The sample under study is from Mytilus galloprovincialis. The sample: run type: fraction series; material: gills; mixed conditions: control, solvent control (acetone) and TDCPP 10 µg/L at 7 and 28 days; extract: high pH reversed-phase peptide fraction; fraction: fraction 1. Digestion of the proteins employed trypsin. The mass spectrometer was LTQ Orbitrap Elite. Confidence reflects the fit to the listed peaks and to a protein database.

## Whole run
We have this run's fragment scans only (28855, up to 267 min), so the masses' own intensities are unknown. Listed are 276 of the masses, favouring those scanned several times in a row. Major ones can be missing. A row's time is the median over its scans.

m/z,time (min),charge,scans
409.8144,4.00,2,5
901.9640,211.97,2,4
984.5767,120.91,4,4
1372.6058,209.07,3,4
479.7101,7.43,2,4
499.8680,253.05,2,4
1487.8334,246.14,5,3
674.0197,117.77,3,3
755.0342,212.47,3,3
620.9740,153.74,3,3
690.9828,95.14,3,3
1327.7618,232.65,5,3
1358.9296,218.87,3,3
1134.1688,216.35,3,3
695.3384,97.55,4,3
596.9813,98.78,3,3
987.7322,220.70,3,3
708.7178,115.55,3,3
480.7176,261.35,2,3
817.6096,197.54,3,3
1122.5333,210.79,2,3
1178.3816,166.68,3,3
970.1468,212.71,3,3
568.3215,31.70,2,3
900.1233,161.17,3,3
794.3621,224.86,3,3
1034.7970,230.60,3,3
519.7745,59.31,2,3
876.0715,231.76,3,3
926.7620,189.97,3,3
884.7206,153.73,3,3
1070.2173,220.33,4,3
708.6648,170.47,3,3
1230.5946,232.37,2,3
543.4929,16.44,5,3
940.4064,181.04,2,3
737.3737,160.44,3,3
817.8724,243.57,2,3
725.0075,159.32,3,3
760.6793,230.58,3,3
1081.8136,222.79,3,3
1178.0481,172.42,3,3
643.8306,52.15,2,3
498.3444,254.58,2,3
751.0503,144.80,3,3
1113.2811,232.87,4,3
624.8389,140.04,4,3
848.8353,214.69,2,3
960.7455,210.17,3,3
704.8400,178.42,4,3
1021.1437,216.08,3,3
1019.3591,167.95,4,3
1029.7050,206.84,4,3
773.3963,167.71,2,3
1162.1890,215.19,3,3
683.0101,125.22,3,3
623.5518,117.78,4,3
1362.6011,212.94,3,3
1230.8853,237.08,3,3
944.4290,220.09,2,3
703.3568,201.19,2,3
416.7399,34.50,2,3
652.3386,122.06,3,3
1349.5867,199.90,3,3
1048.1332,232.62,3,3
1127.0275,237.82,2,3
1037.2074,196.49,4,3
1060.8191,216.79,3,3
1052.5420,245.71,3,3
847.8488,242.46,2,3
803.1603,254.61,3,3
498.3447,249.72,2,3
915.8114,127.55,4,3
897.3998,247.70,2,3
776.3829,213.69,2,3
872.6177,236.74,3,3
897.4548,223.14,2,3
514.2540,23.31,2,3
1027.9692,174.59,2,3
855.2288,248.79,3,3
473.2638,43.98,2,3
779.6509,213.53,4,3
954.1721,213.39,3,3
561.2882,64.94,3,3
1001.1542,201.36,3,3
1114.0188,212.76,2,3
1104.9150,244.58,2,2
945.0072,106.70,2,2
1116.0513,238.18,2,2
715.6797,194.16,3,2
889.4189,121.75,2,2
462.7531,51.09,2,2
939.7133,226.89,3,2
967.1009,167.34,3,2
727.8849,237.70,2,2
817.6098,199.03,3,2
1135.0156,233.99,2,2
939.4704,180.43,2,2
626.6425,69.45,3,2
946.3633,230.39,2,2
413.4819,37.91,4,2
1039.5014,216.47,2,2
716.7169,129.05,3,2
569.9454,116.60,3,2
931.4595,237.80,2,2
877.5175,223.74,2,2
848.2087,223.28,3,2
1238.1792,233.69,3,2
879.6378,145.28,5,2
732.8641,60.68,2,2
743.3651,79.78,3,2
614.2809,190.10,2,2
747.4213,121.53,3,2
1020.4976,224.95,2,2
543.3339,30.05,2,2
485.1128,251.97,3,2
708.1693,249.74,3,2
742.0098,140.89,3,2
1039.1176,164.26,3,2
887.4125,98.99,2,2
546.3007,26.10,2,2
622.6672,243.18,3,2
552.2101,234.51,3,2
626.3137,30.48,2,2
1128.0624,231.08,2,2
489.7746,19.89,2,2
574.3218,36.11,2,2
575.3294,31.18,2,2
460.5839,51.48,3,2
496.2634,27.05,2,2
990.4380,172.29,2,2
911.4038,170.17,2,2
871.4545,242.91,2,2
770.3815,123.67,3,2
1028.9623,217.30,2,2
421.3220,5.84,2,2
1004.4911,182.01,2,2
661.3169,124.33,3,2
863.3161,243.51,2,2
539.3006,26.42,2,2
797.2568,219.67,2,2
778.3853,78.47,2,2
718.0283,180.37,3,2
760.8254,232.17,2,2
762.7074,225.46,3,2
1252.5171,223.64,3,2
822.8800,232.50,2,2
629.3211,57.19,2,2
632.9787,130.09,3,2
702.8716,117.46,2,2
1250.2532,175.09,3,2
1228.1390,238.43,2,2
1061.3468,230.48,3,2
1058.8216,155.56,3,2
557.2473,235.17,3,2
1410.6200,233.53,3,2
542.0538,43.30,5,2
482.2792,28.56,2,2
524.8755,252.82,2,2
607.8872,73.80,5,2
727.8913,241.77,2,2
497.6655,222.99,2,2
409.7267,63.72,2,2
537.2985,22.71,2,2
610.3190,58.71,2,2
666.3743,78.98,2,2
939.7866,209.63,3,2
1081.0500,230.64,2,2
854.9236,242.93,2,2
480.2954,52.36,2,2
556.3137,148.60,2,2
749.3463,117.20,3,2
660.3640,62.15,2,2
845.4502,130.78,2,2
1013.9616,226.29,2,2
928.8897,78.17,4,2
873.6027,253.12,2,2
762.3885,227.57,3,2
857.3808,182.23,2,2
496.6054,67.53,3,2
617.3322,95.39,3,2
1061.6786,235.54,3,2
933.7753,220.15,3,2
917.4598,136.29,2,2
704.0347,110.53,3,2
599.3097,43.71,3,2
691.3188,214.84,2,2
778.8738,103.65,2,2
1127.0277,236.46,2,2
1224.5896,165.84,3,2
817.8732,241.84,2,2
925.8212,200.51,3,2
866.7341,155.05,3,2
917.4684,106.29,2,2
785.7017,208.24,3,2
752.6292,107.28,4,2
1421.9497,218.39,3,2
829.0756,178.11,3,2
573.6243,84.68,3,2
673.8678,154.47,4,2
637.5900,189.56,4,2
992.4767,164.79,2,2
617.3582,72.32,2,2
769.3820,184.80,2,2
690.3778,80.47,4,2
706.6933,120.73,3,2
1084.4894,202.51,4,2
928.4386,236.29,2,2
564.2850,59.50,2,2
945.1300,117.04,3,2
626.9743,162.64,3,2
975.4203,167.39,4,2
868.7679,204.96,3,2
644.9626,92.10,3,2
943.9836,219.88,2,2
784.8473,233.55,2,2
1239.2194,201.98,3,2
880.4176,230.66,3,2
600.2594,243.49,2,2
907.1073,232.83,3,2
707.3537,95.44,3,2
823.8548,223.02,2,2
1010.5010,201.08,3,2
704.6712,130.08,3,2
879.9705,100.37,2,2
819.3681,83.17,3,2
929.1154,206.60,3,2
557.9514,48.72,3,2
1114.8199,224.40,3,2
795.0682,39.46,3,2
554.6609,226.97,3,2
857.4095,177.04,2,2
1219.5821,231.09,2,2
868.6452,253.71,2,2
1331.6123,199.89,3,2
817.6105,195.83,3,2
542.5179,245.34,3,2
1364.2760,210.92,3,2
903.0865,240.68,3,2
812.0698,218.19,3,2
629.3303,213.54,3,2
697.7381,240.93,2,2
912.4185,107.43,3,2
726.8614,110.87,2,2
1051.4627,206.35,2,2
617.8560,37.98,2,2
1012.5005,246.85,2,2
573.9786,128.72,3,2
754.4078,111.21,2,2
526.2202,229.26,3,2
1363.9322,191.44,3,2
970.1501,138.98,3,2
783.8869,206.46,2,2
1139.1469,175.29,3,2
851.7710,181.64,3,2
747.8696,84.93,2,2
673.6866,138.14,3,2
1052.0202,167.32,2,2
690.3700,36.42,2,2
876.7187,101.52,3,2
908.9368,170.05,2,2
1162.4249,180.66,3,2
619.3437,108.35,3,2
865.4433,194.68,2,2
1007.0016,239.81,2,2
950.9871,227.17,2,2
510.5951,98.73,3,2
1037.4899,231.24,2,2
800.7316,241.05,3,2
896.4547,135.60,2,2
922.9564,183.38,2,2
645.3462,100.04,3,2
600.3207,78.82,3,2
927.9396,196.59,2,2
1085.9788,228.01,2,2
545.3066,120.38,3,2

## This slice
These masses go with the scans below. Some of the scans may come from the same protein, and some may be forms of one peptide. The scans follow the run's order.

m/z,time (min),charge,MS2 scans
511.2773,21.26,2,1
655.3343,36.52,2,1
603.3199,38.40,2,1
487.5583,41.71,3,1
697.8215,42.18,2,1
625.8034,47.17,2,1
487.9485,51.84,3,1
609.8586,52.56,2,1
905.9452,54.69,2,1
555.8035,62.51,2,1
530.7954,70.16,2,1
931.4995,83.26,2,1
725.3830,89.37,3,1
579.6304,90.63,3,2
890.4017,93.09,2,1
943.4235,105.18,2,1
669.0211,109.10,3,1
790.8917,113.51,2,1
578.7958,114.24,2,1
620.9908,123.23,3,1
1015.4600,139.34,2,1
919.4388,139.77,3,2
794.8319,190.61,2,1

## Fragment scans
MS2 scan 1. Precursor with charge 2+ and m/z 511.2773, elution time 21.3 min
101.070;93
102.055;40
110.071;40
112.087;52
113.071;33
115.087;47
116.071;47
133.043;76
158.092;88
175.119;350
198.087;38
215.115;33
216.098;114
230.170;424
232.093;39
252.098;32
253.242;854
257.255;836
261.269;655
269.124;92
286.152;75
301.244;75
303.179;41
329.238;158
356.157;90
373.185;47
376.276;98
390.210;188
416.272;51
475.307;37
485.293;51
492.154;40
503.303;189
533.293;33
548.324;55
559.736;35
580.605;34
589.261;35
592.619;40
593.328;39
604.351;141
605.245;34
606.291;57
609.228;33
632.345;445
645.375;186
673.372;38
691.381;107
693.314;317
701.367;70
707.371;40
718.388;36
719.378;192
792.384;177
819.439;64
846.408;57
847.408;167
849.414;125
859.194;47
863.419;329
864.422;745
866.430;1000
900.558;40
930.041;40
Ion assignments:
Q immonium: 101.070
E immonium: 102.055
R-NH3 immonium: 112.087
y1-NH3: 158.092
y1: 175.119
cleaved tag: 230.170
y2-NH3: 286.152
a1: 301.244
y2: 303.179
b1: 329.238
y3-NH3: 373.185
y3: 390.210
b2: 416.272
a3: 475.307
b3-H2O: 485.293
b3: 503.303
y5-NH3: 589.261
a4: 604.351
y5: 606.291
b4: 632.345
a5: 691.381
y6: 693.314
b5-H2O: 701.367
b5: 719.378
Peptide matches:
1) [+229.1629]-VSSESQR [99%]

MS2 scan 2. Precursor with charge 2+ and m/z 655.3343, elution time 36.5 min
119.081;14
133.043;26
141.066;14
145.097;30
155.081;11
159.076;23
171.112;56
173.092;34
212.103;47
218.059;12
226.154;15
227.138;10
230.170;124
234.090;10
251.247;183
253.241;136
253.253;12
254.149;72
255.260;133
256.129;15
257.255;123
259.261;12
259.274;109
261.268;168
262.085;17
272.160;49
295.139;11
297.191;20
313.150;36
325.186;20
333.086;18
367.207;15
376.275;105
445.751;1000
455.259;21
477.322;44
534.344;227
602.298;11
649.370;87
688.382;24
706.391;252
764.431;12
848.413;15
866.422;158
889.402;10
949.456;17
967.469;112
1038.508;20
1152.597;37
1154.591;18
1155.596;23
Ion assignments:
C(cam) immonium: 133.043
b2: 171.112
cleaved tag: 230.170
b3-H2O: 254.149
b3: 272.160
b4-H2O: 325.186
int(C[+57.0215]GD): 333.086
y1: 376.275
y2: 477.322
y3: 534.344
y4: 649.370
y5-H2O: 688.382
y5: 706.391
y6-H2O: 848.413
y6: 866.422
y7-H2O: 949.456
y7: 967.469
y8: 1038.508
Peptide matches:
1) IGTATC[+57.0215]GDGTK[+229.1629] [99%]

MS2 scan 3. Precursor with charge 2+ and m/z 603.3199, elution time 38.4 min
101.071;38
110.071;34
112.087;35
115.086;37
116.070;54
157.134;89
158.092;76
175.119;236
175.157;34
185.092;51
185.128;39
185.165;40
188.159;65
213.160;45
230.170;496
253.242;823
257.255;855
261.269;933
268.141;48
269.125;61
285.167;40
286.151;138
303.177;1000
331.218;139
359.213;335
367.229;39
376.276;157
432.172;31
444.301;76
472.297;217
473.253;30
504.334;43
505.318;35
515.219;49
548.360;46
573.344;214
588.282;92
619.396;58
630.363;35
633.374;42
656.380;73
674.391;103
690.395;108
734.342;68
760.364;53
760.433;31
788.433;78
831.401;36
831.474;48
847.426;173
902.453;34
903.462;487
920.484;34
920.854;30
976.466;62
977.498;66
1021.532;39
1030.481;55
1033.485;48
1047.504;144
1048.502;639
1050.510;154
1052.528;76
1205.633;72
Ion assignments:
Q immonium: 101.071
R-NH3 immonium: 112.087
y1-NH3: 158.092
y1: 175.119
cleaved tag: 230.170
y2-H2O: 285.167
y2-NH3: 286.151
y2: 303.177
a1: 331.218
b1: 359.213
int(TTND): 432.172
a2: 444.301
b2: 472.297
y4-NH3: 515.219
b3: 573.344
b4-H2O: 656.380
b4: 674.391
y6: 734.342
b5: 788.433
y7: 847.426
b6: 903.462
prec: 1205.633
Peptide matches:
1) [+229.1629]-EITTNDQR [99%]

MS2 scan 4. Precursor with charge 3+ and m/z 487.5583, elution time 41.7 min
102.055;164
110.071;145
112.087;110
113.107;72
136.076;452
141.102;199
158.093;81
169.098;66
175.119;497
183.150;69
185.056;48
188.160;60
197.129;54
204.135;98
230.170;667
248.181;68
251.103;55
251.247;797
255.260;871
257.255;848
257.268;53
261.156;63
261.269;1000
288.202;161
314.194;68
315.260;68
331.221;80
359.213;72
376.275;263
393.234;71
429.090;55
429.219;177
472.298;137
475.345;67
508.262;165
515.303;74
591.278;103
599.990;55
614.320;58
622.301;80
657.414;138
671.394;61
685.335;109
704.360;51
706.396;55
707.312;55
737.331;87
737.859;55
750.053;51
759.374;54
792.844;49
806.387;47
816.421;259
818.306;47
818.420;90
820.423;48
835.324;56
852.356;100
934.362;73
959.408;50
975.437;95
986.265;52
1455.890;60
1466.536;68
Ion assignments:
R-NH3 immonium: 112.087
Y immonium: 136.076
y1-NH3: 158.093
y1: 175.119
cleaved tag: 230.170
y2-NH3: 314.194
y2: 331.221
b1: 393.234
y3-NH3: 429.219
b2: 508.262
b3: 622.301
y5-NH3: 707.312
b4: 737.331
b5-NH3: 835.324
b5: 852.356
Peptide matches:
1) [+229.1629]-YDNDDYDRR [95%]

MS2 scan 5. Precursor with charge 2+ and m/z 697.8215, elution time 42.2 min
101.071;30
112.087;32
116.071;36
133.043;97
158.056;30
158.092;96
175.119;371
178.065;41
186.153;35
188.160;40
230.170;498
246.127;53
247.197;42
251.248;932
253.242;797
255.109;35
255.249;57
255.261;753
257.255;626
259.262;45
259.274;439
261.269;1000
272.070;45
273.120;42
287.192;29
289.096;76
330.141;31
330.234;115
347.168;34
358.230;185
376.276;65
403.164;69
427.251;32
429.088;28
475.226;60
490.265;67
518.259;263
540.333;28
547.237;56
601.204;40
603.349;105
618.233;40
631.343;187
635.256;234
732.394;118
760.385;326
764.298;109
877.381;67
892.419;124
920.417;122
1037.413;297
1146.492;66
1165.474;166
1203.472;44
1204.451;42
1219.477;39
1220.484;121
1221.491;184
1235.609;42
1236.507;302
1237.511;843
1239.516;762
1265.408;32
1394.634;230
Ion assignments:
Q immonium: 101.071
R-NH3 immonium: 112.087
C(cam) immonium: 133.043
y1-NH3: 158.092
y1: 175.119
cleaved tag: 230.170
y2-NH3: 273.120
y3-NH3: 330.141
a1: 330.234
y3: 347.168
b1: 358.230
int(C[+57.0215]LE): 403.164
y4: 475.226
a2: 490.265
b2: 518.259
a3: 603.349
y5-NH3: 618.233
b3: 631.343
y5: 635.256
a4: 732.394
b4: 760.385
y6: 764.298
y7: 877.381
a5: 892.419
b5: 920.417
y8: 1037.413
prec: 1394.634
Peptide matches:
1) [+229.1629]-QC[+57.0215]LEC[+57.0215]QGDR [99%]

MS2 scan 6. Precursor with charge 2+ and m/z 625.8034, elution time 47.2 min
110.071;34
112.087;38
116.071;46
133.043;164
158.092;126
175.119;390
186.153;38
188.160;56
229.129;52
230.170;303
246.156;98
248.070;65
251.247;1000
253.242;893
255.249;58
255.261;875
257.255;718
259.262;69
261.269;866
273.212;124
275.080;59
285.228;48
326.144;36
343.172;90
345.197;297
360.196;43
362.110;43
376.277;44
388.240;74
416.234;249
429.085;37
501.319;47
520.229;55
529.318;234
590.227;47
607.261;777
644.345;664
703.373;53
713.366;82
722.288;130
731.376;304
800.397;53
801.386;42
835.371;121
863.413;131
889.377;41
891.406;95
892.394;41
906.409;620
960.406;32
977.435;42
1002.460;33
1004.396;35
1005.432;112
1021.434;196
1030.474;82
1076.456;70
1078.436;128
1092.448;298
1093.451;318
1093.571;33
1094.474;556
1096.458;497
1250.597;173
Ion assignments:
R-NH3 immonium: 112.087
C(cam) immonium: 133.043
y1-NH3: 158.092
y1: 175.119
y2-NH3: 229.129
cleaved tag: 230.170
y2: 246.156
y3-NH3: 343.172
b1: 345.197
y3: 360.196
int(SC[+57.0215]N): 362.110
a2: 388.240
b2: 416.234
a3: 501.319
y4: 520.229
b3: 529.318
y5: 607.261
b4: 644.345
b5-H2O: 713.366
y6: 722.288
b5: 731.376
y7: 835.371
a6: 863.413
y8-NH3: 889.377
b6: 891.406
y8: 906.409
prec: 1250.597
Peptide matches:
1) [+229.1629]-DALDSC[+57.0215]NAR [99%]

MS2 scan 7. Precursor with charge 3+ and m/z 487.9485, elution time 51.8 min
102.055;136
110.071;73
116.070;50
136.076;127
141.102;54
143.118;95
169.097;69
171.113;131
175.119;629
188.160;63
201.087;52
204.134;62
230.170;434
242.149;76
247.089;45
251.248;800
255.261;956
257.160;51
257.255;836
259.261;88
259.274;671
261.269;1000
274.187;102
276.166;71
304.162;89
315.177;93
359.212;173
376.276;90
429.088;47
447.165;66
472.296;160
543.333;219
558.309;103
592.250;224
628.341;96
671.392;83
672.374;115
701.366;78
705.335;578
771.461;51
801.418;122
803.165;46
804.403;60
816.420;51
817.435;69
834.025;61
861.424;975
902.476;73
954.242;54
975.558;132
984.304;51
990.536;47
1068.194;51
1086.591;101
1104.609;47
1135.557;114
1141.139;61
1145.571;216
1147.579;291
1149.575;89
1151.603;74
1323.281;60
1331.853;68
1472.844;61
Ion assignments:
E immonium: 102.055
y1: 175.119
cleaved tag: 230.170
y2: 304.162
b1: 359.212
b2: 472.296
b3: 543.333
b4: 672.374
b5: 801.418
y5-NH3: 902.476
y6: 990.536
y7-NH3: 1086.591
Peptide matches:
1) [+229.1629]-ELAEEK[+229.1629]ER [85%]

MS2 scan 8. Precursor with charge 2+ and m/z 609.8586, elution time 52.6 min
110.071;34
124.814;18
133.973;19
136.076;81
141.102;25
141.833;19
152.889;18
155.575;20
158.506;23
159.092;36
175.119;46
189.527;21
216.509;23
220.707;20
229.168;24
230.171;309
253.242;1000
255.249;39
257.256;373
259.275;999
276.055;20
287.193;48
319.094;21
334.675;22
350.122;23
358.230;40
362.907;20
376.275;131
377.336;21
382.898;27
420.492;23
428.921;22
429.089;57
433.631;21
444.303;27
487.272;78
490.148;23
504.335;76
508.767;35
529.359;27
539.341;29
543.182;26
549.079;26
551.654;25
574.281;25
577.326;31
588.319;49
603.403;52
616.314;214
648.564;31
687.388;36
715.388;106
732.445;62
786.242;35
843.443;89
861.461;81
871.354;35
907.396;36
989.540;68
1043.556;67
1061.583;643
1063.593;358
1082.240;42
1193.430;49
Ion assignments:
cleaved tag: 230.171
b1: 287.193
b2: 358.230
y1: 376.275
b3: 487.272
y2: 504.335
a4: 588.319
y3: 603.403
b4: 616.314
a5: 687.388
b5: 715.388
y4: 732.445
b6: 843.443
Peptide matches:
1) [+229.1629]-GAEEVQK[+229.1629] [90%]

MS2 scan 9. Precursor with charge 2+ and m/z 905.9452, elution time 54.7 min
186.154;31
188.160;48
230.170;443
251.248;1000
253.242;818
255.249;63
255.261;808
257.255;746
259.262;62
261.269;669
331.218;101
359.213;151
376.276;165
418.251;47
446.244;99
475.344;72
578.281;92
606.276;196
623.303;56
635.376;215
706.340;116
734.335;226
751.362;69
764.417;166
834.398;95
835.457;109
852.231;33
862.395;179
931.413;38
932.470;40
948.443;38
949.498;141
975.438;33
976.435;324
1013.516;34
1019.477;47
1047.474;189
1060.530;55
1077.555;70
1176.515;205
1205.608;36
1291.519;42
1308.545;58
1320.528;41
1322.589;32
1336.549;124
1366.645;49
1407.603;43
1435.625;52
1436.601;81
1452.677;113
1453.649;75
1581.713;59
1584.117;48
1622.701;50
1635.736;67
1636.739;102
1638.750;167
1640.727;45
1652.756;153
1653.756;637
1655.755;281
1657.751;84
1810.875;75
Ion assignments:
cleaved tag: 230.170
a1: 331.218
b1: 359.213
y1: 376.276
a2: 418.251
b2: 446.244
y2: 475.344
a3: 578.281
b3: 606.276
y3: 635.376
a4: 706.340
b4: 734.335
y4: 764.417
a5: 834.398
y5: 835.457
b5: 862.395
y6-NH3: 932.470
a6: 948.443
y6: 949.498
b6: 976.435
a7: 1019.477
b7: 1047.474
y7-NH3: 1060.530
y7: 1077.555
b8: 1176.515
y8: 1205.608
a9: 1308.545
b9: 1336.549
b10: 1435.625
y10: 1452.677
prec: 1810.875
Peptide matches:
1) [+229.1629]-ESC[+57.0215]QQNAEC[+57.0215]VK[+229.1629] [99%]

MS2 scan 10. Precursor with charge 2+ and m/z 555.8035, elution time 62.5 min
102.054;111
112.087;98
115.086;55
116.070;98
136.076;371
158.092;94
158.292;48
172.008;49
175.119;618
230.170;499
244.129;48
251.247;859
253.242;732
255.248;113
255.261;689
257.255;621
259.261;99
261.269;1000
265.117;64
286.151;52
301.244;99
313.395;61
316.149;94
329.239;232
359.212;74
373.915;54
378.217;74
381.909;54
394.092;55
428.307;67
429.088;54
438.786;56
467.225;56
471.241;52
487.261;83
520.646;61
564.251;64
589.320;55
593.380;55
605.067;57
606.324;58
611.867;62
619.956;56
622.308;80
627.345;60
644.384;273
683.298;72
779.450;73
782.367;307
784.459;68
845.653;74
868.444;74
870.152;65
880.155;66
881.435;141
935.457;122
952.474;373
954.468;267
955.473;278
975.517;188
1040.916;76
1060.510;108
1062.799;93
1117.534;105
Ion assignments: no assignments
Peptide matches: unidentified

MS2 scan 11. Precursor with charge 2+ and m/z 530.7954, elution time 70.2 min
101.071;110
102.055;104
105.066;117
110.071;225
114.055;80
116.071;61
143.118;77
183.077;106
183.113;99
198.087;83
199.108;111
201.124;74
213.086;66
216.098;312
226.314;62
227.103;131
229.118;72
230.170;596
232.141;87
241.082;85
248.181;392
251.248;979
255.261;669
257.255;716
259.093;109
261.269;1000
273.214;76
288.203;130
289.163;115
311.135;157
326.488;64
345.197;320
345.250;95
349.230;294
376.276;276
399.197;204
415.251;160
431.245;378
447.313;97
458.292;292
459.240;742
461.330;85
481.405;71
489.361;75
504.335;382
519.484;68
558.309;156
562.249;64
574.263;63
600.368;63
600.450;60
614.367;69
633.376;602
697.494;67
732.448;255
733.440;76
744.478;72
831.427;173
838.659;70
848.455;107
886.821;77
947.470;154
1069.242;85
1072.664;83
Ion assignments:
Q immonium: 101.071
E immonium: 102.055
b1: 114.055
b2-H2O: 183.077
cleaved tag: 230.170
b3-H2O: 311.135
y1: 376.276
y2: 447.313
y3: 504.335
y4: 633.376
y5: 732.448
Peptide matches:
1) [+42.0106]-ASQVEGAK[+229.1629] [95%]

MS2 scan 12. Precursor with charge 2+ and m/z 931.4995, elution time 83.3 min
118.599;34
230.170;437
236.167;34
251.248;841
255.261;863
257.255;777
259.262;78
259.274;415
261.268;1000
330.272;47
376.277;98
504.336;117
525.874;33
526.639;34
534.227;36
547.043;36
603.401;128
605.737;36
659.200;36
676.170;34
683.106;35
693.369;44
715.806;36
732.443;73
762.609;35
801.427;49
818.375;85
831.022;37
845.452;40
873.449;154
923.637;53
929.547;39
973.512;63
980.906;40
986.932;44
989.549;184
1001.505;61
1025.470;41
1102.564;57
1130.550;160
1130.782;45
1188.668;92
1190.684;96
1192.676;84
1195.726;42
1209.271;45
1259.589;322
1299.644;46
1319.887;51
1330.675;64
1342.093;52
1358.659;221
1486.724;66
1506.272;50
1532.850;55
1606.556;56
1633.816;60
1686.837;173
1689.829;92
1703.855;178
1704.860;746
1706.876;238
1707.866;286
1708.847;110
Against scan 8, this peptide measures about 643.28 Da heavier. Recurring here: scan 8's y1, y2, y3 and y4. Shifted by that mass: that scan's b2 to 1001.505 (b8 here), b3 to 1130.550 (b9 here), b4 to 1259.589 (b10 here), b5 to 1358.659 (b11 here), b6 to 1486.724 (b12 here).
Ion assignments:
cleaved tag: 230.170
y1: 376.277
y2: 504.336
y3: 603.401
y4: 732.443
a6: 845.452
b6: 873.449
a8: 973.512
y7: 989.549
b8: 1001.505
b9: 1130.550
b10: 1259.589
b11: 1358.659
b12: 1486.724
y10: 1532.850
Peptide matches:
1) [+42.0106]-ASEADK[+229.1629]GAEEVQK[+229.1629] [99%]

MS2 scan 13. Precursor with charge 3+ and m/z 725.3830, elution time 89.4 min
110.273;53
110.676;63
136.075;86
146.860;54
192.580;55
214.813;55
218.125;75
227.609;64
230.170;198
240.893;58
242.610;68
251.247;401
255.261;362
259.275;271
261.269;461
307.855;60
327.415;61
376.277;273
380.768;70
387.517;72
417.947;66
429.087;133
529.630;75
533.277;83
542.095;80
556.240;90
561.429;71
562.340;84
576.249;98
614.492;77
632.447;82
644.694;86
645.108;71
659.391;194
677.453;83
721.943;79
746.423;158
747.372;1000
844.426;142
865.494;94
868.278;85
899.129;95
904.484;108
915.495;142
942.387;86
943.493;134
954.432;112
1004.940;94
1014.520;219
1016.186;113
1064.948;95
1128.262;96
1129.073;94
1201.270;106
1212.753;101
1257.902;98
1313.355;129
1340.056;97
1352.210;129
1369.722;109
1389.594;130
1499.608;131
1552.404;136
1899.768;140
Ion assignments:
cleaved tag: 230.170
y1: 376.277
b3: 533.277
y3: 562.340
y4: 659.391
y5: 746.423
b5: 747.372
b6: 844.426
y7: 904.484
a7: 915.495
b7: 943.493
b8: 1014.520
Peptide matches:
1) [+229.1629]-ESSVDPVAQQSASPADK[+229.1629] [99%]

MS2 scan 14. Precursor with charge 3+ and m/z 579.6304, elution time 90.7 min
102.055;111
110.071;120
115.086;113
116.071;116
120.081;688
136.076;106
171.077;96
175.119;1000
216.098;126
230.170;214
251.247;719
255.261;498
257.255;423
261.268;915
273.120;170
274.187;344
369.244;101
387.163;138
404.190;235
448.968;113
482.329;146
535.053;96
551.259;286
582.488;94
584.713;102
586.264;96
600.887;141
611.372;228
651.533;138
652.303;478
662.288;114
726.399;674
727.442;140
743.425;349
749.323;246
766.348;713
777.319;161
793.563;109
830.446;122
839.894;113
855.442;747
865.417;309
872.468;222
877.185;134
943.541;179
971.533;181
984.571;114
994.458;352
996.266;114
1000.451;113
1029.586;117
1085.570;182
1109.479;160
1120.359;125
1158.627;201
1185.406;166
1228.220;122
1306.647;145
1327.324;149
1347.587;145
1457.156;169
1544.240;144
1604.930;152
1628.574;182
Ion assignments:
E immonium: 102.055
F immonium: 120.081
y1: 175.119
int(NT): 216.098
cleaved tag: 230.170
y2-NH3: 273.120
y3-NH3: 387.163
y3: 404.190
b2-NH3: 482.329
y4: 551.259
b3-NH3: 611.372
y5: 652.303
b4-NH3: 726.399
b4: 743.425
y6-NH3: 749.323
y6: 766.348
b5-NH3: 855.442
y7: 865.417
b5: 872.468
a6: 943.541
b6: 971.533
y8: 994.458
b7: 1085.570
y9: 1109.479
Peptide matches:
1) [+229.1629]-RLEDEVNTFNDR [99%]

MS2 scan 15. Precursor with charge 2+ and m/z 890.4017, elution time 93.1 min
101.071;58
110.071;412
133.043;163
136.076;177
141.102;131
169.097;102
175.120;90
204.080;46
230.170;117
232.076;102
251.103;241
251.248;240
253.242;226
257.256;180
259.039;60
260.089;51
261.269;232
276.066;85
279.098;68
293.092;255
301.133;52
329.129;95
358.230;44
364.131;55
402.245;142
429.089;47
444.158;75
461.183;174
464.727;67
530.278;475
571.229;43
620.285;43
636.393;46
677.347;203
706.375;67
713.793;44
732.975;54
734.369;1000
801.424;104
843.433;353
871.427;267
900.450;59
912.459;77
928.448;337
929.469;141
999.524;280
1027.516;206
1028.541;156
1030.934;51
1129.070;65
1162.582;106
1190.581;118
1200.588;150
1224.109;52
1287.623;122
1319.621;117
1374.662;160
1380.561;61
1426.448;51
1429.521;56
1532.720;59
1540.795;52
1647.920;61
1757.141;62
Ion assignments:
Q immonium: 101.071
H immonium: 110.071
C(cam) immonium: 133.043
Y immonium: 136.076
int(PA-CO): 141.102
int(PA): 169.097
int(AC[+57.0215]-CO): 204.080
cleaved tag: 230.170
int(AC[+57.0215]): 232.076
y2-NH3: 276.066
y2: 293.092
int(PAC[+57.0215]): 329.129
b1: 358.230
y3: 364.131
y4-NH3: 444.158
y4: 461.183
b7^2: 464.727
b3: 530.278
b4: 677.347
a5: 706.375
b5: 734.369
a6: 843.433
b6: 871.427
a7: 900.450
b7: 928.448
a8: 999.524
b8: 1027.516
a9: 1162.582
b9: 1190.581
b10: 1319.621
Peptide matches:
1) [+229.1629]-QGDFGHGVYEPAC[+57.0215]N [99%]

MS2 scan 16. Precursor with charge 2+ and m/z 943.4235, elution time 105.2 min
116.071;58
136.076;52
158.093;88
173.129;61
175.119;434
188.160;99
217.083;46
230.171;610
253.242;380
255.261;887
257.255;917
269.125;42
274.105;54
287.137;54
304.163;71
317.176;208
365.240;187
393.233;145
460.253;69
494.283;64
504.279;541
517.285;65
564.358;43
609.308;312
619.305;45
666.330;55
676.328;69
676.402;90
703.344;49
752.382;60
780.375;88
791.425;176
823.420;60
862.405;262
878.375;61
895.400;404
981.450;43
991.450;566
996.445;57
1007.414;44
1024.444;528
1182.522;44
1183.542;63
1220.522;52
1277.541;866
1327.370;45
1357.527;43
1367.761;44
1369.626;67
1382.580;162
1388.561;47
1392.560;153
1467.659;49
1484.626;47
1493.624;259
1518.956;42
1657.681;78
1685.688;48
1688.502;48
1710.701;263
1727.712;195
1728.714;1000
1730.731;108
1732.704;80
Ion assignments:
Y immonium: 136.076
y1-NH3: 158.093
y1: 175.119
int(TD): 217.083
cleaved tag: 230.171
int(TDG): 274.105
y2-NH3: 287.137
y2: 304.163
a1: 365.240
b1: 393.233
b2: 494.283
y4: 504.279
b3: 609.308
y5: 619.305
b4: 666.330
y6: 676.328
a5: 752.382
b5: 780.375
y7: 862.405
b6-NH3: 878.375
b6: 895.400
y8: 991.450
a7: 996.445
b7-NH3: 1007.414
b7: 1024.444
y10: 1220.522
y11: 1277.541
b10: 1382.580
y12: 1392.560
y13: 1493.624
Peptide matches:
1) [+229.1629]-YTDGNDEWGDTVER [99%]

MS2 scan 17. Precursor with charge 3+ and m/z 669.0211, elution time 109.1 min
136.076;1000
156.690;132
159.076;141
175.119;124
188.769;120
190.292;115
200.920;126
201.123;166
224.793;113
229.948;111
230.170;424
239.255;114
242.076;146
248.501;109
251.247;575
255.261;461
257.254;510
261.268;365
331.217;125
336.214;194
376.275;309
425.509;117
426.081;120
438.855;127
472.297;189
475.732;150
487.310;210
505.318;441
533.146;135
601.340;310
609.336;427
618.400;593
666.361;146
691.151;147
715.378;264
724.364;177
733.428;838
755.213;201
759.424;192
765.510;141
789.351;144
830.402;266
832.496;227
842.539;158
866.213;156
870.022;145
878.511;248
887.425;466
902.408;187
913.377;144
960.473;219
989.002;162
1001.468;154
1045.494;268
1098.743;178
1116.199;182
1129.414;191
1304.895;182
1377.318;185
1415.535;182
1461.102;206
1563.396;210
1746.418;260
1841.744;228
Ion assignments:
cleaved tag: 230.170
a1: 331.217
y1: 376.275
b2: 472.297
y2-H2O: 487.310
y2: 505.318
b3: 601.340
y3: 618.400
b4: 715.378
y4: 733.428
b5: 830.402
y5: 832.496
b6: 887.425
b8: 1045.494
Peptide matches:
1) [+229.1629]-EIENDGTGQVDIEK[+229.1629] [99%]

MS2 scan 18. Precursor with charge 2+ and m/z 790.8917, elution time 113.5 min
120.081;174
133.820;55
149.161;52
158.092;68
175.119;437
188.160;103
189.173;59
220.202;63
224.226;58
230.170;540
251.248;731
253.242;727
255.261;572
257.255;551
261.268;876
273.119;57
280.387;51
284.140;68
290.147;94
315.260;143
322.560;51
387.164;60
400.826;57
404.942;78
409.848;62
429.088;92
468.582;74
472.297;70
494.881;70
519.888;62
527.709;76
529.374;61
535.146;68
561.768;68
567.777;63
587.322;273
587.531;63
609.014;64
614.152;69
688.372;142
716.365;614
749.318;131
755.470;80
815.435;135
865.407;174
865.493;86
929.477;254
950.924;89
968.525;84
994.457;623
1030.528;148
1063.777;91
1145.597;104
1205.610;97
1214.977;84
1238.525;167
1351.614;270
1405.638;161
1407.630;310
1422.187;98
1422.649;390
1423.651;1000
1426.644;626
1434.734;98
Compared with scan 14, this peptide measures about 156.10 Da lighter. Recurring here: scan 14's y1, y7 and y8. Moved by the same mass: that scan's b4 to 587.322 (b3 here), b5 to 716.365 (b4 here), b6 to 815.435 (b5 here), b7 to 929.477 (b6 here).
Ion assignments:
F immonium: 120.081
y1-NH3: 158.092
y1: 175.119
cleaved tag: 230.170
y2-NH3: 273.119
y2: 290.147
a1: 315.260
y3-NH3: 387.164
b2: 472.297
b3: 587.322
a4: 688.372
b4: 716.365
y6-NH3: 749.318
b5: 815.435
y7: 865.407
b6: 929.477
y8: 994.457
b7: 1030.528
y10: 1238.525
Peptide matches:
1) [+229.1629]-LEDEVNTFNDR [99%]

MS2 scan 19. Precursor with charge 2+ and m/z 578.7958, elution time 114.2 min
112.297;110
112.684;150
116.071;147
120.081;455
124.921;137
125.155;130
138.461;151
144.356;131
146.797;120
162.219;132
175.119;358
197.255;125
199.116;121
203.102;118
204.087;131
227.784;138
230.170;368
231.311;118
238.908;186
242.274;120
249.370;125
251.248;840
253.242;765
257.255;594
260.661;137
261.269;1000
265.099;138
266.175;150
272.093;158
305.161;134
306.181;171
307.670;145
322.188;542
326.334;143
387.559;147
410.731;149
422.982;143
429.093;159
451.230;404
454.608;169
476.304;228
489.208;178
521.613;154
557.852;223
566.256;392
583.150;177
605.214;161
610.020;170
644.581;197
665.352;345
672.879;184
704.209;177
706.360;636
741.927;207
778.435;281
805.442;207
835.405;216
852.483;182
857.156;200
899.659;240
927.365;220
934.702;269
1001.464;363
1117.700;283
Ion assignments:
F immonium: 120.081
y1: 175.119
cleaved tag: 230.170
y2-NH3: 305.161
y2: 322.188
y3: 451.230
b2: 476.304
y4: 566.256
b4: 706.360
b5: 835.405
Peptide matches:
1) [+229.1629]-FVDDEFR [95%]

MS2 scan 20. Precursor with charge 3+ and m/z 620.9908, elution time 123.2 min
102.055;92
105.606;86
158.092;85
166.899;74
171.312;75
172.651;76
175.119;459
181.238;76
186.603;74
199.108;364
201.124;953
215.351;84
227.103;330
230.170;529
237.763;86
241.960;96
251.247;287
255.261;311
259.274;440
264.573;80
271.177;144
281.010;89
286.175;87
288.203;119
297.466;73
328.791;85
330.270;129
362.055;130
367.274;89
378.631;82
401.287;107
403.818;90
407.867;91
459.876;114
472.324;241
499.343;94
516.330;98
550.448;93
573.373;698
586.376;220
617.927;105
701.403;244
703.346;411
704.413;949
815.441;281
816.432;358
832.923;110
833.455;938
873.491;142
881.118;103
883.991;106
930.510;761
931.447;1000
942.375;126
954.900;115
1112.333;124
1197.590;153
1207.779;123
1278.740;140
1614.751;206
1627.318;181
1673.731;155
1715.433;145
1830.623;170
Ion assignments:
E immonium: 102.055
y1-NH3: 158.092
y1: 175.119
int(PE-CO): 199.108
a2: 201.124
int(PE): 227.103
cleaved tag: 230.170
y2-NH3: 271.177
int(TAI): 286.175
y2: 288.203
y3: 401.287
y4: 472.324
y5: 573.373
b3: 586.376
b4: 701.403
int(K[+229.1629]DDD): 703.346
y6: 704.413
y7-H2O: 815.441
b5: 816.432
y7: 833.455
y8: 930.510
Peptide matches:
1) DIK[+229.1629]DDDPEMTAIIR [99%]

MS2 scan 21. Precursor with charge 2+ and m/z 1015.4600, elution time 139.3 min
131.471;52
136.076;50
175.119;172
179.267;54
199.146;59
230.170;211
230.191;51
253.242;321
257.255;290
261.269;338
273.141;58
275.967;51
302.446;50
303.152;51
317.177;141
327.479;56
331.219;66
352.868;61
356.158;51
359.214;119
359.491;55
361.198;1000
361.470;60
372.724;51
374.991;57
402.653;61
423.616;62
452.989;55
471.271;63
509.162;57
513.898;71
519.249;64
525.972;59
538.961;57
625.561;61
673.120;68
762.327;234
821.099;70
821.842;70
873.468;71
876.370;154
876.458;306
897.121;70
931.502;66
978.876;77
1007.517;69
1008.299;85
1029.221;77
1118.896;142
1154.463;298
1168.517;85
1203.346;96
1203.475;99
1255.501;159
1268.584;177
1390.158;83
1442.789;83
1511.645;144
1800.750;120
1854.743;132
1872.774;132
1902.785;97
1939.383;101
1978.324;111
Ion assignments:
Y immonium: 136.076
y1: 175.119
cleaved tag: 230.170
a1: 331.219
b1: 359.214
y2: 361.198
b2: 519.249
b4: 762.327
b5: 876.370
y7: 876.458
b7: 1154.463
b8: 1255.501
y10: 1268.584
Peptide matches:
1) [+229.1629]-EC[+57.0215]QDNYDTVISDWR [99%]

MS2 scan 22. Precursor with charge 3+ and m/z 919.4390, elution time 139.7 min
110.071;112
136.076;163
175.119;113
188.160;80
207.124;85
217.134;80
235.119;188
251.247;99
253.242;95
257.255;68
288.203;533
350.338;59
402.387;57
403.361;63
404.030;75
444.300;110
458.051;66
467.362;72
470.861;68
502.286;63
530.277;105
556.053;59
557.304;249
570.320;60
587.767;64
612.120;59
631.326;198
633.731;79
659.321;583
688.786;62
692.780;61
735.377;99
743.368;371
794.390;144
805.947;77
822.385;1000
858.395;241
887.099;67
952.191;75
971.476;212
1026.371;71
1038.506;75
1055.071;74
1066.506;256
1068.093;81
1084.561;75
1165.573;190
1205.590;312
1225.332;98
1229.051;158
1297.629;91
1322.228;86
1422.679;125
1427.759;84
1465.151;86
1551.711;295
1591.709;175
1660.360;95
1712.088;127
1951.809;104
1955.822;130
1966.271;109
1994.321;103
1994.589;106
Ion assignments:
H immonium: 110.071
Y immonium: 136.076
y1: 175.119
int(PH-CO): 207.124
int(PH): 235.119
y2: 288.203
a3: 502.286
b3: 530.277
y5: 557.304
a4: 631.326
b4: 659.321
y7: 743.368
a5: 794.390
b5: 822.385
y8: 858.395
y9: 971.476
a7: 1038.506
b7: 1066.506
b8: 1165.573
y11: 1205.590
b11: 1422.679
b12: 1551.711
Peptide matches:
1) [+229.1629]-DGQEYPFVAEGEPHIDGEPGDLR [99%]

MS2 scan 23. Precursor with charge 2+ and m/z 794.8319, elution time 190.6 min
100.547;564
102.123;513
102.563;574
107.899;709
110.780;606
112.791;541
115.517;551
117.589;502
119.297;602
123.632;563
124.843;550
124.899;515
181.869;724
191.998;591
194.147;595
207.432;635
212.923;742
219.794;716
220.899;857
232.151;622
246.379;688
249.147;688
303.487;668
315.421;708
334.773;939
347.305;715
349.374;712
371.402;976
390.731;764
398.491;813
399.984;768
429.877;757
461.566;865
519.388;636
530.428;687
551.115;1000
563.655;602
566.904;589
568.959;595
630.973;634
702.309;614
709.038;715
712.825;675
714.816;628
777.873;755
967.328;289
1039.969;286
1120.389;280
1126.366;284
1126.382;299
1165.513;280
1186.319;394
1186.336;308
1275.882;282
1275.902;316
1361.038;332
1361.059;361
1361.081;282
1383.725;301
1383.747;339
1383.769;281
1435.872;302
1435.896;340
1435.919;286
Ion assignments: no assignments
Peptide matches: no confident match

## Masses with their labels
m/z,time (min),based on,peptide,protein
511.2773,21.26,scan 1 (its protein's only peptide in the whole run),[+229.1629]-VSSESQR,VWFA domain-containing protein (A0A8B6HQZ2) (rests on one peptide)
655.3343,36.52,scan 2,IGTATC[+57.0215]GDGTK[+229.1629],Fibrillin 1 (A0A8B6GUZ8)
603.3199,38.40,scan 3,[+229.1629]-EITTNDQR,Neuronal cell adhesion molecule (A0A8B6CBW5)
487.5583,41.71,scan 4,[+229.1629]-YDNDDYDRR,Neuronal cell adhesion molecule (A0A8B6CBW5)
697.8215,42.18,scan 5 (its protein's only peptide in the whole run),[+229.1629]-QC[+57.0215]LEC[+57.0215]QGDR,Fibropellin-1 (A0A8B6ETV1) (rests on one peptide)
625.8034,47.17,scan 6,[+229.1629]-DALDSC[+57.0215]NAR,Cytochrome b-c1 complex subunit 6 (A0A8B6F2U6)
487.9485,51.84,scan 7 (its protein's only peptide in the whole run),[+229.1629]-ELAEEK[+229.1629]ER,Uncharacterized protein (A0A8B6EL90) (rests on one peptide)
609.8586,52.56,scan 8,[+229.1629]-GAEEVQK[+229.1629],"Tryptophan--tRNA ligase, cytoplasmic (A0A8B6CDT5)"
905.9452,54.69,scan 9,[+229.1629]-ESC[+57.0215]QQNAEC[+57.0215]VK[+229.1629],Cytochrome b-c1 complex subunit 6 (A0A8B6F2U6)
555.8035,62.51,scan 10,unknown,-
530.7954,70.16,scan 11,[+42.0106]-ASQVEGAK[+229.1629],Uncharacterized protein (A0A8B6CNY4)
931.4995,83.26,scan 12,[+42.0106]-ASEADK[+229.1629]GAEEVQK[+229.1629],"Tryptophan--tRNA ligase, cytoplasmic (A0A8B6CDT5)"
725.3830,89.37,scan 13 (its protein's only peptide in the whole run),[+229.1629]-ESSVDPVAQQSASPADK[+229.1629],Extended synaptotagmin-2 (A0A8B6FLN2) (rests on one peptide)
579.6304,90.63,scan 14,[+229.1629]-RLEDEVNTFNDR,Septin (A0A8B6BFN0)
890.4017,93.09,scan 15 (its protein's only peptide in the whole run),[+229.1629]-QGDFGHGVYEPAC[+57.0215]N,Cilia- and flagella-associated protein 77 (A0A8B6FBL6) (rests on one peptide)
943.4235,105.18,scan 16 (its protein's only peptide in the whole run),[+229.1629]-YTDGNDEWGDTVER,Small heat shock protein 24.1 (G3GAE5) (rests on one peptide)
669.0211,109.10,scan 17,[+229.1629]-EIENDGTGQVDIEK[+229.1629],EF-hand domain-containing protein (A0A8B6FWZ8)
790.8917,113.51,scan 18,[+229.1629]-LEDEVNTFNDR,Septin (A0A8B6BFN0)
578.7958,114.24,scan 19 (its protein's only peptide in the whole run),[+229.1629]-FVDDEFR,Uricase (A0A8B6BN82) (rests on one peptide)
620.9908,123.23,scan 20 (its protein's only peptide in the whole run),DIK[+229.1629]DDDPEMTAIIR,Glycine hydroxymethyltransferase (A0A8B6D5N5) (rests on one peptide)
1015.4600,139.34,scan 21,[+229.1629]-EC[+57.0215]QDNYDTVISDWR,Fibrillin 1 (A0A8B6GUZ8)
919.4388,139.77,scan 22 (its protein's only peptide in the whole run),[+229.1629]-DGQEYPFVAEGEPHIDGEPGDLR,DnaJ homolog subfamily B member 11 (A0A8B6DP55) (rests on one peptide)
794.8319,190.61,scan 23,unknown,-

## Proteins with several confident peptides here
- Scans 2 and 21: 2 peptides of Fibrillin 1 (MGAL_10B036187, A0A8B6GUZ8). These scans cover residues 763-776 and 996-1006 of its 1369 residues.
- Scans 3 and 4: 2 peptides of Neuronal cell adhesion molecule (MGAL_10B040741, A0A8B6CBW5). These scans cover residues 547-554 and 1233-1241 of its 1364 residues.
- Scans 6 and 9: 2 peptides of Cytochrome b-c1 complex subunit 6 (MGAL_10B044473, A0A8B6F2U6). These scans cover residues 38-48 and 51-59 of its 94 residues.
- Scans 8 and 12: 2 peptides of Tryptophan--tRNA ligase, cytoplasmic (MGAL_10B021588, A0A8B6CDT5). These scans cover residues 4-16 of its 411 residues.
- Scans 14 and 18: 2 peptides of Septin (MGAL_10B044968, A0A8B6BFN0). These scans cover residues 393-404 of its 421 residues.